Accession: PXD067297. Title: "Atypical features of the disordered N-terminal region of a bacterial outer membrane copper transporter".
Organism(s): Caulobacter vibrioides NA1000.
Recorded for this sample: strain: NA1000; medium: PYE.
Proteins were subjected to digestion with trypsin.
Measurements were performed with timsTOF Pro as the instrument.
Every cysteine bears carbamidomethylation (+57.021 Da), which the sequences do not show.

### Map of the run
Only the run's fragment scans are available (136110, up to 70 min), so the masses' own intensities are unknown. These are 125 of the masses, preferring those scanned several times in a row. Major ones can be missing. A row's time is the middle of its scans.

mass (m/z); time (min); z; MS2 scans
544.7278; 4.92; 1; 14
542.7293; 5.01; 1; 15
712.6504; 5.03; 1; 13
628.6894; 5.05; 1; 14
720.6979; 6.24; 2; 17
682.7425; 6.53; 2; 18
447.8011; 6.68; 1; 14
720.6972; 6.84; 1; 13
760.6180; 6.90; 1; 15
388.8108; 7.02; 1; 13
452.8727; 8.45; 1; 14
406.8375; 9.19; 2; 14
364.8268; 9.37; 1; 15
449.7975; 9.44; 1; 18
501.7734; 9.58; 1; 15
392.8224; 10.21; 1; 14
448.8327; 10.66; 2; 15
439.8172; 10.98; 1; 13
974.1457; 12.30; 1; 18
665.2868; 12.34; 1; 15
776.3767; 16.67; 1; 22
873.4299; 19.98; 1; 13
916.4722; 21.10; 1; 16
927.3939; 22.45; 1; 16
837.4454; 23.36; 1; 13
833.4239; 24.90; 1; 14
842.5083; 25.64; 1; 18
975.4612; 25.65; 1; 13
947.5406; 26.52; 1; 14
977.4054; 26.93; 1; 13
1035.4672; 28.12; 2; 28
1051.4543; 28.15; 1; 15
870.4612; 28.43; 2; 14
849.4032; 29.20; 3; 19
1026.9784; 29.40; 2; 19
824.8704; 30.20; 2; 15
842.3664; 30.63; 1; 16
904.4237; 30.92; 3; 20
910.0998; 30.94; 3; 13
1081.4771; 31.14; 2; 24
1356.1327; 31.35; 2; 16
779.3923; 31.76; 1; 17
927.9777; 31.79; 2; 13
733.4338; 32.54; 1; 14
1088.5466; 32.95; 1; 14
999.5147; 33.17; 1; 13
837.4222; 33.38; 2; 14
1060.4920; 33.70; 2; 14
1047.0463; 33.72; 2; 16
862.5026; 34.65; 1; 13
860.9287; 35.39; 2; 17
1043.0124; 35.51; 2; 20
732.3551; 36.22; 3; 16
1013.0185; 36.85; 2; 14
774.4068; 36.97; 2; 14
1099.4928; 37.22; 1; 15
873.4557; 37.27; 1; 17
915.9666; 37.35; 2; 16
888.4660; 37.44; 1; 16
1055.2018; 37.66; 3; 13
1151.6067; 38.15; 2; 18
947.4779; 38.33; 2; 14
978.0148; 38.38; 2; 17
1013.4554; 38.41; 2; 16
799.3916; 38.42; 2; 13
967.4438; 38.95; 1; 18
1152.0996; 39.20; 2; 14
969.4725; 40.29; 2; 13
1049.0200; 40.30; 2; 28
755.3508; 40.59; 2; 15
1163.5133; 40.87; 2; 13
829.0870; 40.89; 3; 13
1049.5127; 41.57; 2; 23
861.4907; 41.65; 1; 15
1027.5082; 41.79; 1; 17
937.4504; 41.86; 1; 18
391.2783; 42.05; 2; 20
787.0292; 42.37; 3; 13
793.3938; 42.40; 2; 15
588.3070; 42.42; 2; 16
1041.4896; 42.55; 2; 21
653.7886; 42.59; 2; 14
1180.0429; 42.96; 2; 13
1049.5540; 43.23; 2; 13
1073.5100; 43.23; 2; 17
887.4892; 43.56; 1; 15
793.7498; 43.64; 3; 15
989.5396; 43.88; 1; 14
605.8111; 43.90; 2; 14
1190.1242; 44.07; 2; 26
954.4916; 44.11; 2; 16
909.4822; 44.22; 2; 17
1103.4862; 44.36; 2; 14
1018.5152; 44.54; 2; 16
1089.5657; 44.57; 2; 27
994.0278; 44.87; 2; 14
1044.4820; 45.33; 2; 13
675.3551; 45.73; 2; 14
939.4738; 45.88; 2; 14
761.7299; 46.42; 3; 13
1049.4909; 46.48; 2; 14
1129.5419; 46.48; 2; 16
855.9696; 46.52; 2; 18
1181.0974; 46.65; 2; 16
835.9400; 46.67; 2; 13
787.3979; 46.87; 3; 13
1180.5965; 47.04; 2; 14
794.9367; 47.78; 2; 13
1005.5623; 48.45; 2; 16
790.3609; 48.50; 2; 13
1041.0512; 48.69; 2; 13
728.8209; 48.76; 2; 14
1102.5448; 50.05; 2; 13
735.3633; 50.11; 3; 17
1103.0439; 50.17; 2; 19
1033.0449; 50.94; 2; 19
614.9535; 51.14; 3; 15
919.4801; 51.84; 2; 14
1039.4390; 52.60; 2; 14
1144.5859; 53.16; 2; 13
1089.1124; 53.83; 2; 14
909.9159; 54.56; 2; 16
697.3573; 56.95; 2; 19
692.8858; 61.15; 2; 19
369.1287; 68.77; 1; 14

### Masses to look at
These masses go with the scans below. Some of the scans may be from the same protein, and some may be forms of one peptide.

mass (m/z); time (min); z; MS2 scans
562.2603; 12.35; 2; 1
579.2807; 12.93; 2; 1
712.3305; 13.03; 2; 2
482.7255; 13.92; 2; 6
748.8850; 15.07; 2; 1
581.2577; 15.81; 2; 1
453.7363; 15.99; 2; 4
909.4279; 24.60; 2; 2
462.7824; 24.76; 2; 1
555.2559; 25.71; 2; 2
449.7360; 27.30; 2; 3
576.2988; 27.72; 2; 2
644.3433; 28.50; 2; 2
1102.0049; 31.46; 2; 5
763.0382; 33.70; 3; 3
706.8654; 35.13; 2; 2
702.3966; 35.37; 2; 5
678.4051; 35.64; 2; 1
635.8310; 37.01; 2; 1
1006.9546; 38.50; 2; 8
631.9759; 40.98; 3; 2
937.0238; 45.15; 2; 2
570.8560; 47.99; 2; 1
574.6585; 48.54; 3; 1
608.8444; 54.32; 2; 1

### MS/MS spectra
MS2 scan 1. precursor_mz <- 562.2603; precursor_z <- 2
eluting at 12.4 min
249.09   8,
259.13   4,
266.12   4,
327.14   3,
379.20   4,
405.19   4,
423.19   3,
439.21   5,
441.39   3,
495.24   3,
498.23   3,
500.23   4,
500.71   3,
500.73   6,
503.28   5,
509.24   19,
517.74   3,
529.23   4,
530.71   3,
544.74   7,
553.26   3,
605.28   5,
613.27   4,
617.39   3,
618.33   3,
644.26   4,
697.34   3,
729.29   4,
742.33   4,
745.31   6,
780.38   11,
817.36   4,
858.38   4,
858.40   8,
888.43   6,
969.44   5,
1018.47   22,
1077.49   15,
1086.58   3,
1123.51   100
Peak labels: 249.09 is b2-NH3; 327.14 is y3; 379.20 is b3; 529.23 is y5; 553.26 is p-H2O^2; 644.26 is y6; 745.31 is y7; 858.40 is y8; 969.44 is y9-NH3; 1123.51 is p
Candidate: HQITDTTNGH
Posterior probability: 0.90
Protein: Glutamyl endopeptidase (sspA, P0C1U8, Staphylococcus aureus), a common contaminant

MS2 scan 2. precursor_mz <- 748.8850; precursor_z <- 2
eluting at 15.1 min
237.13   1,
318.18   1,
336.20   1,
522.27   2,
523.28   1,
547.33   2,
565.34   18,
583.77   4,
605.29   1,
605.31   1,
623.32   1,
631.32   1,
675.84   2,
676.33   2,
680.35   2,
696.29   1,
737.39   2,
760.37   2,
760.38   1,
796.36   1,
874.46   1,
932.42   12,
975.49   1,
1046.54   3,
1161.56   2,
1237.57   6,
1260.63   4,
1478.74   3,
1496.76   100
Peak labels: 237.13 is b2; 336.20 is b3; 522.27 is b5; 565.34 is y5; 583.77 is b11^2; 605.31 is b6-H2O; 623.32 is b6; 675.84 is b13^2; 680.35 is y13^2; 737.39 is y7; 760.37 is b7; 874.46 is y8; 932.42 is b9; 975.49 is y9; 1046.54 is y10; 1161.56 is y11; 1237.57 is b12; 1260.63 is y12; 1496.76 is p
Candidate: HVVDATHGDPHALK
Posterior probability: 0.99
Protein: Glutamyl endopeptidase (sspA, P0C1U8, Staphylococcus aureus), a common contaminant

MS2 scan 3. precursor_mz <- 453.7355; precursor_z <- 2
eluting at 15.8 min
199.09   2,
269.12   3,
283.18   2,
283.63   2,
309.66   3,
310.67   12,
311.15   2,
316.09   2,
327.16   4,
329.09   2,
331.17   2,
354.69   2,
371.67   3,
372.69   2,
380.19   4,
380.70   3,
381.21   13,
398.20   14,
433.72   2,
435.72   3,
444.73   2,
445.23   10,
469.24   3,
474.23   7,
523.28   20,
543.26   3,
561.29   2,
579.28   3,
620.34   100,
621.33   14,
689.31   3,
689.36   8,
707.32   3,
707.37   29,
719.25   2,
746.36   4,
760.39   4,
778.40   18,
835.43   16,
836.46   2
Peak labels: 269.12 is b4-H2O; 310.67 is y6^2; 327.16 is int. ASPA; 380.70 is y8-H2O^2; 381.21 is y3; 444.73 is p-H2O^2; 474.23 is int. PAAAY; 523.28 is y5; 620.34 is y6; 689.36 is y7-H2O; 707.37 is y7; 760.39 is y8-H2O; 778.40 is y8; 835.43 is y9
Candidate: AGASPAAAYK
Posterior probability: 0.99
Protein: Glutamate 5-kinase (proB, B8GYI6)

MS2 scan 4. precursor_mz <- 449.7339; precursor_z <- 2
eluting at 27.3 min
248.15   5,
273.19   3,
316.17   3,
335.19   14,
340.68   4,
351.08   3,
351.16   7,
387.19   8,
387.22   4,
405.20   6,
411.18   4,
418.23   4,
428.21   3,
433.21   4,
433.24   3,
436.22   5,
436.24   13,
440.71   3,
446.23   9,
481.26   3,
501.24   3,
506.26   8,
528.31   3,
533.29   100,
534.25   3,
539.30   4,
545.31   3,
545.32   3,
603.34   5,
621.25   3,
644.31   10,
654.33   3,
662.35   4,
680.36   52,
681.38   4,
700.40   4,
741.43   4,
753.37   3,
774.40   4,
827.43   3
Peak labels: 335.19 is y3; 340.68 is y6^2; 387.19 is int. PTST; 418.23 is y4-H2O; 433.21 is int. FPTS; 533.29 is y5; 662.35 is y6-H2O; 680.36 is y6; 827.43 is y7
Candidate: AFFPTSTK
Posterior probability: 0.99
Protein: Thiamine-phosphate synthase (thiE, A0A0H3CD41)

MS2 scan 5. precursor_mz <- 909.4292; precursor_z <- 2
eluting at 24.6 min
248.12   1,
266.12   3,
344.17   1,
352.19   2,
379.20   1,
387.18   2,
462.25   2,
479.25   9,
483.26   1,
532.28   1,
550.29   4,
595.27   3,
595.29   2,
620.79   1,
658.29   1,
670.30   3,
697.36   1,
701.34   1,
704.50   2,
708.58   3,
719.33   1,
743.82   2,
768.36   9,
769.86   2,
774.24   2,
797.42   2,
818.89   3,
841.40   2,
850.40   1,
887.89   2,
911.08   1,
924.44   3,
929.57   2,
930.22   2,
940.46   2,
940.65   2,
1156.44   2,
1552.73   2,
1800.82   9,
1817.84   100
Peak labels: 248.12 is b2-H2O; 266.12 is b2; 379.20 is b3; 462.25 is b4-H2O; 479.25 is y4; 532.28 is y5-H2O; 550.29 is y5; 595.29 is b5; 670.30 is b12^2; 768.36 is b14^2; 818.89 is b15^2; 850.40 is y7; 1552.73 is y14; 1817.84 is p
Candidate: HQITDTTNGHYAPVTY
Posterior probability: 0.99
Protein: Glutamyl endopeptidase (sspA, P0C1U8, Staphylococcus aureus), a common contaminant

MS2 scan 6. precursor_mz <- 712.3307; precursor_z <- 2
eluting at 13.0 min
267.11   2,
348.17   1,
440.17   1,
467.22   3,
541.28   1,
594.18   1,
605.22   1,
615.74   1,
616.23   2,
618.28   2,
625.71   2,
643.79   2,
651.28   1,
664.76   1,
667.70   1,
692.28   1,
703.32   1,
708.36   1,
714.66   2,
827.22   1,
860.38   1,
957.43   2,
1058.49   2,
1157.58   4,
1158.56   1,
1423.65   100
Peak labels: 267.11 is b2; 348.17 is b3-H2O; 467.22 is b4; 618.28 is y5; 643.79 is y11^2; 703.32 is p-H2O^2; 860.38 is y7; 957.43 is y8; 1058.49 is y9; 1423.65 is p
Candidate: HEVTPNQADEQR
Posterior probability: 0.90
Protein: 2OG-Fe(II) oxygenase-related protein (CCNA_02972, A0A0H3CBX2)

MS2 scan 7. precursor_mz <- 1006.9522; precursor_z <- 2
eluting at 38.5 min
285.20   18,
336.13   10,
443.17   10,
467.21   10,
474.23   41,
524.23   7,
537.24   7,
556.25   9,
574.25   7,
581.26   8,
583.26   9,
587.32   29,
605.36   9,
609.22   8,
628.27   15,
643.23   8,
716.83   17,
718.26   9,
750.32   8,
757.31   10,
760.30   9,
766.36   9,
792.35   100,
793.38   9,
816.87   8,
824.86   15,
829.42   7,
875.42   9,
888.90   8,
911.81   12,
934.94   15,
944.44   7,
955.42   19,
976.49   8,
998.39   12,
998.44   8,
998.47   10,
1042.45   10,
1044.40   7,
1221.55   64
Peak labels: 467.21 is y4; 474.23 is b5; 524.23 is y5; 581.26 is y6; 587.32 is b6; 792.35 is y8; 829.42 is b8; 944.44 is b9; 955.42 is y9; 998.44 is p-NH3^2; 1221.55 is b11
Candidate: AFPSAINQDNYPNGGFTAE
Posterior probability: 0.99
Protein: Glutamyl endopeptidase (sspA, P0C1U8, Staphylococcus aureus), a common contaminant

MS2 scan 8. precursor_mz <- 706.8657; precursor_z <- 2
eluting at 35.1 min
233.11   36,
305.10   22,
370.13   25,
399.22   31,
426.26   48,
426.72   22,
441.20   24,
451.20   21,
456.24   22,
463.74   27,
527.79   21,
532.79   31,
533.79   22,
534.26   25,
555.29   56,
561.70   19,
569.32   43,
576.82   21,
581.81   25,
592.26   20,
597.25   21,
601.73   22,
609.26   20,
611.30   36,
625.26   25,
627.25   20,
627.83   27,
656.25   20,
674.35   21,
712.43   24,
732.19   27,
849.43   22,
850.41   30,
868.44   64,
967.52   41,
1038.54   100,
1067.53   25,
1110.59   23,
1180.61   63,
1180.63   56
Peak labels: 233.11 is y2; 399.22 is int. DLVA; 555.29 is b11^2; 581.81 is b12-H2O^2; 611.30 is int. PDDLVA; 868.44 is b8; 967.52 is b9; 1038.54 is b10; 1180.63 is b12
Candidate: LKDAPDDLVAAAVD
Posterior probability: 0.80
Protein: Thiamine-phosphate synthase (thiE, A0A0H3CD41), if the peptide is right

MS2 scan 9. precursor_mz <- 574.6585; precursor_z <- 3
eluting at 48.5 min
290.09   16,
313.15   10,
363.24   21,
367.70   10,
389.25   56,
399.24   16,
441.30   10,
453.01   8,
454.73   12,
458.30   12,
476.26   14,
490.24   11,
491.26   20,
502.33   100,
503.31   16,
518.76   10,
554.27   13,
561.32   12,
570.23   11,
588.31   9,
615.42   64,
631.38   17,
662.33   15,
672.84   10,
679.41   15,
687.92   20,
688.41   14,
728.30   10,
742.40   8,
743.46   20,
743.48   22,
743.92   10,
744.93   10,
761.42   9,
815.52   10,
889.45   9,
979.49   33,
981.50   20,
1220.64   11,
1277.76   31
Peak labels: 363.24 is y6-H2O^2; 389.25 is y3; 399.24 is y7-NH3^2; 454.73 is b9^2; 502.33 is y4; 554.27 is b11^2; 615.42 is y5; 679.41 is y13-NH3^2; 743.48 is y6; 743.92 is y14-NH3^2; 979.49 is b10; 1220.64 is b12; 1277.76 is y12
Candidate: AFEPHGIGVAQILLTR
Posterior probability: 0.90
Protein: Glutamate 5-kinase (proB, B8GYI6)

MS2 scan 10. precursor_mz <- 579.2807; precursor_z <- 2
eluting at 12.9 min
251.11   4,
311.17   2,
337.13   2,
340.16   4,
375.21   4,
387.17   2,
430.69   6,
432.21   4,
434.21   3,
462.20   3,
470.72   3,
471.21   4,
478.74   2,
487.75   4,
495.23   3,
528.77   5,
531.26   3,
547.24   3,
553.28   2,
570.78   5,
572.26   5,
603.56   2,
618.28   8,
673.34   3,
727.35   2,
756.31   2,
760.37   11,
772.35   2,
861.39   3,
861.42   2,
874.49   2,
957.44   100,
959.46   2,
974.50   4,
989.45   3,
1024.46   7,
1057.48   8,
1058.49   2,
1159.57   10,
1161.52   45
Peak labels: 430.69 is y7^2; 432.21 is y3; 547.24 is y4; 618.28 is y5; 957.44 is y8
Candidate: VTPNQADEQR
Posterior probability: 0.99
Protein: 2OG-Fe(II) oxygenase-related protein (CCNA_02972, A0A0H3CBX2)

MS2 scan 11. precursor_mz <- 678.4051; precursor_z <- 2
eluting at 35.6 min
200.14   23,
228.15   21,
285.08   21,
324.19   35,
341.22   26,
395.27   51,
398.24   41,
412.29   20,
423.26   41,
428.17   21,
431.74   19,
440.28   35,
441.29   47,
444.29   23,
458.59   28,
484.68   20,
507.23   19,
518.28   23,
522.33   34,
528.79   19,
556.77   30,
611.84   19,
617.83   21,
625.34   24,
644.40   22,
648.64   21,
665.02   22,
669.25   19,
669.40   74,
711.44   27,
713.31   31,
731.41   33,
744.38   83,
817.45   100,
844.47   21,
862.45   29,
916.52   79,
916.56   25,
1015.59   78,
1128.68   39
Peak labels: 200.14 is a2; 324.19 is b3-NH3; 341.22 is b3; 412.29 is a4; 423.26 is b4-NH3; 440.28 is b4; 522.33 is b5-NH3; 669.40 is p-H2O^2; 817.45 is y9; 916.52 is y10; 1015.59 is y11; 1128.68 is y12
Candidate: QVLVVSSGAVALGR
Posterior probability: 0.90
Protein: Glutamate 5-kinase (proB, B8GYI6)

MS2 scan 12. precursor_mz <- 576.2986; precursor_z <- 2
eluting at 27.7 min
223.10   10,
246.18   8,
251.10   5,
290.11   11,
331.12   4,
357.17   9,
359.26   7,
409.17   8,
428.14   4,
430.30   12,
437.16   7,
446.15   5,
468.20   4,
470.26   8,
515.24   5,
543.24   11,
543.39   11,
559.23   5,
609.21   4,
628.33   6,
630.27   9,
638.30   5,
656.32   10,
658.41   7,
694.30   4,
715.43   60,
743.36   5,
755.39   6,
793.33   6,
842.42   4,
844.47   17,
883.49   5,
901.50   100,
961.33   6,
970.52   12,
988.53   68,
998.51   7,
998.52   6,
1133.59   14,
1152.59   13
Peak labels: 223.10 is a2; 246.18 is y2; 251.10 is b2; 290.11 is b3-H2O; 331.12 is int. SGEG; 357.17 is int. GDLA; 359.26 is y3; 409.17 is a4; 430.30 is y4; 437.16 is b4; 543.39 is y5; 609.21 is b6; 658.41 is y6; 715.43 is y7; 793.33 is b8; 844.47 is y8; 883.49 is y9-H2O; 901.50 is y9; 970.52 is y10-H2O; 988.53 is y10
Candidate: YSGEGDLAIVK
Posterior probability: 0.99
Protein: Glutamyl endopeptidase (sspA, P0C1U8, Staphylococcus aureus), a common contaminant

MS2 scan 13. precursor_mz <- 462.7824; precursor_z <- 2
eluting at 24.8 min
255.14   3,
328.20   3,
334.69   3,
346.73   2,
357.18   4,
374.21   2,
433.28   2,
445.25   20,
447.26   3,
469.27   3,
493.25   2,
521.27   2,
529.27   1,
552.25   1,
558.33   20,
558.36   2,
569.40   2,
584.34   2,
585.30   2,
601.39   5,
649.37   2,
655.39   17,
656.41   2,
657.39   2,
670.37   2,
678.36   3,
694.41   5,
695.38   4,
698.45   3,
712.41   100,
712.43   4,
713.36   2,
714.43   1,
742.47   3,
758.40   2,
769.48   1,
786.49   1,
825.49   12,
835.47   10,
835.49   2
Peak labels: 328.20 is y6^2; 374.21 is y3; 445.25 is y4; 558.33 is y5; 655.39 is y6; 695.38 is y7-NH3; 712.41 is y7; 825.49 is y8
Candidate: VLGPIAQAR
Posterior probability: 0.99
Protein: Thiamine-phosphate synthase (thiE, A0A0H3CD41)

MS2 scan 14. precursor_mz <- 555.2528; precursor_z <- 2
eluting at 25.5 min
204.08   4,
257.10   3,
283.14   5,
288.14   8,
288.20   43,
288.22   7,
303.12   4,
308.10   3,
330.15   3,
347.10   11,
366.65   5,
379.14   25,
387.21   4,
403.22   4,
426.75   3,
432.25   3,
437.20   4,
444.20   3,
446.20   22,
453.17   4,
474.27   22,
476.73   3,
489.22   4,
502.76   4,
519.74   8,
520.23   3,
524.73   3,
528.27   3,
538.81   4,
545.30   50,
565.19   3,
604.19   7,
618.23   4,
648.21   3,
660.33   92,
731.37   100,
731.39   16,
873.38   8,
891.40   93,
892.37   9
Peak labels: 288.20 is y2; 347.10 is int. CAD; 379.14 is b3; 437.20 is y8-H2O^2; 446.20 is y8^2; 474.27 is y4; 519.74 is y9^2; 528.27 is y5-NH3; 545.30 is y5; 618.23 is b6-H2O; 660.33 is y6; 731.37 is y7; 873.38 is y8-H2O; 891.40 is y8
Candidate: AFCADAADLR
Posterior probability: 0.99
Protein: Glutamate 5-kinase (proB, B8GYI6)

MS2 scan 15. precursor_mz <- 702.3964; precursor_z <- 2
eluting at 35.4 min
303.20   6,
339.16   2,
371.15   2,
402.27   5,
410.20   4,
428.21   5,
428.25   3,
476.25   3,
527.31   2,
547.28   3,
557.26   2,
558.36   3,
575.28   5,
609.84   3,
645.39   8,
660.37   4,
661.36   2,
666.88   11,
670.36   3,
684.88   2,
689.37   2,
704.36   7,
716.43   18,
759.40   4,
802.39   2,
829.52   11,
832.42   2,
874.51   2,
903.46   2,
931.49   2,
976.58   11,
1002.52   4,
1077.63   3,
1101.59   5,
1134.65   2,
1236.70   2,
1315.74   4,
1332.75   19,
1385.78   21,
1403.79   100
Peak labels: 303.20 is y3; 402.27 is y4; 410.20 is b5-H2O; 428.21 is b5; 547.28 is a6; 557.26 is b6-H2O; 558.36 is y6; 575.28 is b6; 609.84 is y13-NH3^2; 645.39 is y7; 666.88 is y14^2; 670.36 is b7-H2O; 716.43 is y8; 759.40 is b8; 829.52 is y9; 903.46 is b10; 976.58 is y10; 1002.52 is b11; 1077.63 is y11; 1101.59 is b12; 1134.65 is y12; 1332.75 is y14; 1403.79 is p
Candidate: APTGTFIASGVVVGK
Posterior probability: 0.99
Protein: Glutamyl endopeptidase (sspA, P0C1U8, Staphylococcus aureus), a common contaminant

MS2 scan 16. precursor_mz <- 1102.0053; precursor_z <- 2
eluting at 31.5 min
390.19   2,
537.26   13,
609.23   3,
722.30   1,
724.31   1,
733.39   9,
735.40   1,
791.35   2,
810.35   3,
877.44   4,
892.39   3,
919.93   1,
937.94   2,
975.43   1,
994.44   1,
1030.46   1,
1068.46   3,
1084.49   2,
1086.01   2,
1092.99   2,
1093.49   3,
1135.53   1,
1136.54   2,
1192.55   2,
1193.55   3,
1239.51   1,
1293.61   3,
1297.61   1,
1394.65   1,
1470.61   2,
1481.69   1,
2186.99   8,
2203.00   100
Peak labels: 390.19 is y3; 537.26 is y4; 609.23 is b5; 722.30 is b6; 733.39 is y6; 791.35 is b7-H2O; 877.44 is y8; 892.39 is b8-H2O; 1068.46 is b10; 1092.99 is p-H2O^2; 1093.49 is p-NH3^2; 1135.53 is y11; 1192.55 is y12; 1193.55 is y12 isotope; 1239.51 is b12; 1293.61 is y13; 1394.65 is y14; 1470.61 is b15; 1481.69 is y15
Candidate: AMQYDLSTTGGNSGSPVFNEK
Posterior probability: 0.99
Protein: Glutamyl endopeptidase (sspA, P0C1U8, Staphylococcus aureus), a common contaminant

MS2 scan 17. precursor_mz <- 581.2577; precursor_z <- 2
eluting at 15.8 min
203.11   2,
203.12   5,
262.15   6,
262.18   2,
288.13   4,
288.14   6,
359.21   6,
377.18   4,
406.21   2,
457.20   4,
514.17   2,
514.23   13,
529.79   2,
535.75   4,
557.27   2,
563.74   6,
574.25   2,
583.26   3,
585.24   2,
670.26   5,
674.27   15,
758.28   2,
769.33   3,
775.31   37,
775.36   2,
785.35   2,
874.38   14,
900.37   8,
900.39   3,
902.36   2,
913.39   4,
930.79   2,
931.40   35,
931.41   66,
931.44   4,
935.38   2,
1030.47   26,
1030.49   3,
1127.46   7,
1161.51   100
Peak labels: 203.12 is a2; 262.15 is y2; 288.14 is b3; 377.18 is y3; 457.20 is y8-H2O^2; 514.17 is int. TCHD; 514.23 is y4; 674.27 is y5; 758.28 is y6-NH3; 775.31 is y6; 785.35 is b7; 874.38 is y7; 900.37 is b8; 913.39 is y8-H2O; 931.41 is y8; 1030.47 is y9; 1161.51 is p
Candidate: MVGVTCHDSR
Posterior probability: 0.99
Protein: Thiamine-phosphate synthase (thiE, A0A0H3CD41)

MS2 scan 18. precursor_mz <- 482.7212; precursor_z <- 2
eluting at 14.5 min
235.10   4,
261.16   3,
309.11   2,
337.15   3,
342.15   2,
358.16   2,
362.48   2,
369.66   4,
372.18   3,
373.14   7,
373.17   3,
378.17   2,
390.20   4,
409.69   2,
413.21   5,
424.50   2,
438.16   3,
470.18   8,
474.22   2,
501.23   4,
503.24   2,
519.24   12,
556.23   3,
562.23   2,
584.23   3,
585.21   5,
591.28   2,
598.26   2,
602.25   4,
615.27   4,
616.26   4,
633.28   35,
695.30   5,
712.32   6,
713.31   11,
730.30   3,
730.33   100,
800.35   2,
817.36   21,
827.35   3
Peak labels: 235.10 is b2; 261.16 is y2; 373.17 is y3-NH3; 390.20 is y3; 501.23 is y4-H2O; 519.24 is y4; 584.23 is int. PNEQ[Deamidated]N; 615.27 is y5-H2O; 616.26 is y5-NH3; 633.28 is y5; 713.31 is y6-NH3; 730.33 is y6; 817.36 is y7
Candidate: FSPNEQ[Deamidated]NK
Posterior probability: 0.90
Runners-up: FSPNEQN[Deamidated]K (confidence 0.10)
These differ only in where the modification sits.
Protein: Glutamyl endopeptidase (sspA, P0C1U8, Staphylococcus aureus), a common contaminant

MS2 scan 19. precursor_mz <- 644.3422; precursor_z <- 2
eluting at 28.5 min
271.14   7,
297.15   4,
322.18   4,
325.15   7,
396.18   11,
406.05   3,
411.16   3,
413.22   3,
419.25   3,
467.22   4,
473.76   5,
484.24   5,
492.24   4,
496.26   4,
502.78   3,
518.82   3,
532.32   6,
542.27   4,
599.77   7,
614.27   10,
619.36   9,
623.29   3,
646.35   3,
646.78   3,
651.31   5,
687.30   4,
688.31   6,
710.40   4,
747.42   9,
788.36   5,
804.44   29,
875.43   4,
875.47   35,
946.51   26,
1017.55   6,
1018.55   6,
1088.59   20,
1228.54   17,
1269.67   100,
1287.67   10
Peak labels: 271.14 is b3; 325.15 is b4-NH3; 396.18 is b5-NH3; 413.22 is b5; 419.25 is y3; 467.22 is b6-NH3; 473.76 is y9^2; 484.24 is b6; 532.32 is y4; 619.36 is y5; 651.31 is b8-H2O; 747.42 is y6; 804.44 is y7; 875.47 is y8; 946.51 is y9; 1017.55 is y10; 1018.55 is y10 isotope; 1088.59 is y11; 1287.67 is p
Candidate: QAAAAAGQSLLMR
Posterior probability: 0.99
Protein: Glutamate 5-kinase (proB, B8GYI6)

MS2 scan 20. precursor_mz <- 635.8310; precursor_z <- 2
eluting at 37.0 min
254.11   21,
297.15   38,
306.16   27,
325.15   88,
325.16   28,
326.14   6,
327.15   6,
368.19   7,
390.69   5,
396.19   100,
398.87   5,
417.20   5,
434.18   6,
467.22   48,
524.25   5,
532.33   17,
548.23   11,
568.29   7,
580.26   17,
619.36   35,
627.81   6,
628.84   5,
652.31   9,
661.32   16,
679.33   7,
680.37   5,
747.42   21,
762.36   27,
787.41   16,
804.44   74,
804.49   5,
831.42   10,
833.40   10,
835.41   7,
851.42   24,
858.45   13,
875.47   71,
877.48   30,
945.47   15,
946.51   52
Against scan 19, the neutral mass is about 17.02 Da lighter. Recurring here: that scan's y4, y5, y6, y7, y8 and y9. Moved by the same mass: that scan's b3 to 254.11, b5 to 396.19, b6 to 467.22.
Peak labels: 254.11 is b3; 297.15 is a4; 306.16 is y2; 325.15 is b4; 368.19 is a5; 396.19 is b5; 467.22 is b6; 524.25 is b7; 532.33 is y4; 619.36 is y5; 652.31 is b8; 747.42 is y6; 787.41 is y7-NH3; 804.44 is y7; 858.45 is y8-NH3; 875.47 is y8; 946.51 is y9
Candidate: [Gln->pyro-Glu]-QAAAAAGQSLLMR
Posterior probability: 0.99
Protein: Glutamate 5-kinase (proB, B8GYI6)

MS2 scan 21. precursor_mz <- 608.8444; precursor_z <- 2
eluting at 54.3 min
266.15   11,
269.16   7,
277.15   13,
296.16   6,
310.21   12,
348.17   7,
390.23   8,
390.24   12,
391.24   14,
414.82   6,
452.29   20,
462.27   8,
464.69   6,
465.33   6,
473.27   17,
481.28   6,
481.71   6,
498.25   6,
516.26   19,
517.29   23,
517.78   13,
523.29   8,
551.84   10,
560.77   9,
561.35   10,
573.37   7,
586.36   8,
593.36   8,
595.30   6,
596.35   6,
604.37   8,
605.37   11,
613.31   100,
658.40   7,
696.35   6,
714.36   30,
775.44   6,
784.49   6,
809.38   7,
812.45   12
Peak labels: 266.15 is int. PPA; 277.15 is b2; 296.16 is int. TPP; 348.17 is y3; 390.24 is b3; 498.25 is y5-H2O; 516.26 is y5; 586.36 is b5-H2O; 595.30 is y6-H2O; 604.37 is b5; 613.31 is y6; 696.35 is y7-H2O; 714.36 is y7
Candidate: LYLITPPALTD
Posterior probability: 0.99
Protein: Thiamine-phosphate synthase (thiE, A0A0H3CD41)

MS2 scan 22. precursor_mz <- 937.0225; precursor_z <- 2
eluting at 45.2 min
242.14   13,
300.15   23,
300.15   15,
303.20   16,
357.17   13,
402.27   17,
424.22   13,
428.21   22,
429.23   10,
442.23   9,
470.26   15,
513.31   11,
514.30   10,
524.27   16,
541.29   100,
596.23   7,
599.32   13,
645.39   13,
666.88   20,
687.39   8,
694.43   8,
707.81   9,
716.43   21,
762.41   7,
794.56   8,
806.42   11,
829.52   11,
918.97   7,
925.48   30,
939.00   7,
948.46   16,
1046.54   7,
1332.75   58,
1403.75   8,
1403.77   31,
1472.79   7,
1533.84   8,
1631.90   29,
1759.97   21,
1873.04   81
Against scan 15, the neutral mass is about 469.25 Da heavier. Recurring here: scan 15's y3, y4, y7, y8, y9, y14 and y14^2.
Peak labels: 300.15 is int. VEA; 303.20 is y3; 357.17 is int. QVE; 402.27 is y4; 428.21 is int. QVEA; 470.26 is b4; 524.27 is b5-NH3; 541.29 is b5; 645.39 is y7; 666.88 is y14^2; 716.43 is y8; 829.52 is y9; 1332.75 is y14; 1403.77 is y15; 1631.90 is y17; 1759.97 is y18; 1873.04 is p
Candidate: IQVEAPTGTFIASGVVVGK
Posterior probability: 0.99
Protein: Glutamyl endopeptidase (sspA, P0C1U8, Staphylococcus aureus), a common contaminant

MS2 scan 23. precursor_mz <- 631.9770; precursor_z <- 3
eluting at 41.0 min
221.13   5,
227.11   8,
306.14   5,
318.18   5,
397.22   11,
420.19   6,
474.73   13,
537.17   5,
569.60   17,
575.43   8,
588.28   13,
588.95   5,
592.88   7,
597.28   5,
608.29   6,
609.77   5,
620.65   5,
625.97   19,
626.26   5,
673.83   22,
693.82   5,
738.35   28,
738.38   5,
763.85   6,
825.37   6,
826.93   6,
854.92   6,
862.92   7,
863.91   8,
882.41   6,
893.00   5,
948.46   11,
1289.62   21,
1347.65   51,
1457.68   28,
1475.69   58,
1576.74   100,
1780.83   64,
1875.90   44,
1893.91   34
Peak labels: 227.11 is y2; 318.18 is b3; 397.22 is y4; 474.73 is y9^2; 625.97 is p-H2O^3; 673.83 is y13^2; 738.35 is y14^2; 948.46 is y9; 1289.62 is y12; 1457.68 is y14-H2O; 1475.69 is y14; 1576.74 is y15; 1780.83 is y17; 1893.91 is p
Candidate: LGFTEGPMIHADDLAVAH
Posterior probability: 0.90
Protein: Glutamate 5-kinase (proB, B8GYI6)

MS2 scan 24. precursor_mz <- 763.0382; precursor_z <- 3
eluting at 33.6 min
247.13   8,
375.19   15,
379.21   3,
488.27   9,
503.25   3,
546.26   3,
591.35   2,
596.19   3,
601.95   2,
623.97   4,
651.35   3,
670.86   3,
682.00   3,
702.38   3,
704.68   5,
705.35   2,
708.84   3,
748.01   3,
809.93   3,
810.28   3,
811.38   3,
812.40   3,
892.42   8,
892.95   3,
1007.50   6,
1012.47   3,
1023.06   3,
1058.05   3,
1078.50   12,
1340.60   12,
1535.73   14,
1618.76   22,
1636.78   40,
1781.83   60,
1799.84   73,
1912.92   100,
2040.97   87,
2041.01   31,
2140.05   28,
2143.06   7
Peak labels: 247.13 is y2; 375.19 is y3; 379.21 is b3; 488.27 is y4; 1012.47 is b18-NH3^2; 1535.73 is b14; 1618.76 is b15-H2O; 1636.78 is b15; 1781.83 is b16-H2O; 1799.84 is b16; 1912.92 is b17; 2040.97 is b18; 2140.05 is b19
Candidate: HQITDTTNGHYAPVTYIQVE
Posterior probability: 0.55
Protein: Glutamyl endopeptidase (sspA, P0C1U8, Staphylococcus aureus), a common contaminant, if the peptide is right

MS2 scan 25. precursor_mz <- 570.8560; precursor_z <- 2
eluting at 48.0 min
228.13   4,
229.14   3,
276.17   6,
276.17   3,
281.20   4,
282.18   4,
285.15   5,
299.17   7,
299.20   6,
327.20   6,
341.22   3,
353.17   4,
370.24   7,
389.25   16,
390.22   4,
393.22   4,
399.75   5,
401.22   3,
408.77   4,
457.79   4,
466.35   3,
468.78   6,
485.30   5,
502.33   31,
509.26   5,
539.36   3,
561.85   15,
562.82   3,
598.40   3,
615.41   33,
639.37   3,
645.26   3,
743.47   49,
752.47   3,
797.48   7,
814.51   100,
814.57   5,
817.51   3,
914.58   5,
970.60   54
Compared with scan 9, the neutral mass is about 581.26 Da lighter. The peaks in common include scan 9's y3, y4, y5 and y6. Shifted by that mass: that scan's b12 to 639.37 (b7 here).
Peak labels: 228.13 is b3; 276.17 is y2; 299.17 is int. VAQ; 299.20 is y5-H2O^2; 327.20 is b4; 389.25 is y3; 485.30 is y4-NH3; 502.33 is y4; 509.26 is b6-NH3; 561.85 is p-H2O^2; 598.40 is y5-NH3; 615.41 is y5; 639.37 is b7; 743.47 is y6; 752.47 is b8; 797.48 is y7-NH3; 814.51 is y7; 970.60 is y9
Candidate: GIGVAQILLTR
Posterior probability: 0.99
Protein: Glutamate 5-kinase (proB, B8GYI6)

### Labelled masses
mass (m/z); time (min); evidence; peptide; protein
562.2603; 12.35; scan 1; HQITDTTNGH; sspA of Staphylococcus aureus, a contaminant
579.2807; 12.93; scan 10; VTPNQADEQR; 2OG-Fe(II) oxygenase-related protein (A0A0H3CBX2)
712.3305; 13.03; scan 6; HEVTPNQADEQR; 2OG-Fe(II) oxygenase-related protein (A0A0H3CBX2)
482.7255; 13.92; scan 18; FSPNEQ[Deamidated]NK (site uncertain); sspA of Staphylococcus aureus, a contaminant
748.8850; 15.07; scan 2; HVVDATHGDPHALK; sspA of Staphylococcus aureus, a contaminant
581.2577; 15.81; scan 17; MVGVTCHDSR; thiE
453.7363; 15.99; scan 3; AGASPAAAYK; proB
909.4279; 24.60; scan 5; HQITDTTNGHYAPVTY; sspA of Staphylococcus aureus, a contaminant
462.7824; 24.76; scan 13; VLGPIAQAR; thiE
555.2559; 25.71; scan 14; AFCADAADLR; proB
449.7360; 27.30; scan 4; AFFPTSTK; thiE
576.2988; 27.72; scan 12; YSGEGDLAIVK; sspA of Staphylococcus aureus, a contaminant
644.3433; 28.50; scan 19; QAAAAAGQSLLMR; proB
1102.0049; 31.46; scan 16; AMQYDLSTTGGNSGSPVFNEK; sspA of Staphylococcus aureus, a contaminant
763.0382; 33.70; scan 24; HQITDTTNGHYAPVTYIQVE (uncertain); sspA of Staphylococcus aureus, a contaminant, if the peptide is right
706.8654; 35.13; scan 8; LKDAPDDLVAAAVD (uncertain); thiE, if the peptide is right
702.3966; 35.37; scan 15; APTGTFIASGVVVGK; sspA of Staphylococcus aureus, a contaminant
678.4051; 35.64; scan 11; QVLVVSSGAVALGR; proB
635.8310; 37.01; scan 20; [Gln->pyro-Glu]-QAAAAAGQSLLMR; proB
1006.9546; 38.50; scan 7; AFPSAINQDNYPNGGFTAE; sspA of Staphylococcus aureus, a contaminant
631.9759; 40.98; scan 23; LGFTEGPMIHADDLAVAH; proB
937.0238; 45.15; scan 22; IQVEAPTGTFIASGVVVGK; sspA of Staphylococcus aureus, a contaminant
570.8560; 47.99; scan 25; GIGVAQILLTR; proB
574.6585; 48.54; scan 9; AFEPHGIGVAQILLTR; proB
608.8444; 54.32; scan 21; LYLITPPALTD; thiE

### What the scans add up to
- Scans 1, 2, 5, 7, 12, 15, 16, 18 and 22: 9 peptides of Glutamyl endopeptidase (sspA, P0C1U8, Staphylococcus aureus), a common contaminant. These scans cover residues 77-111, 119-151, 156-174 and 225-245 of its 336 residues. Scan 24 may belong here too.
- Scans 3, 9, 11, 14, 19, 20, 23 and 25: 7 peptides of Glutamate 5-kinase (proB, B8GYI6). These scans cover residues 39-48, 53-66, 82-94, 99-114, 267-276 and 360-377 of its 377 residues.
- Scans 4, 13, 17 and 21: 4 peptides of Thiamine-phosphate synthase (thiE, A0A0H3CD41). These scans cover residues 7-17, 55-63, 104-113 and 131-138 of its 214 residues. Scan 8 may belong here too.
- Scans 6 and 10: 2 peptides of 2OG-Fe(II) oxygenase-related protein (CCNA_02972, A0A0H3CBX2). These scans cover residues 185-196 of its 206 residues.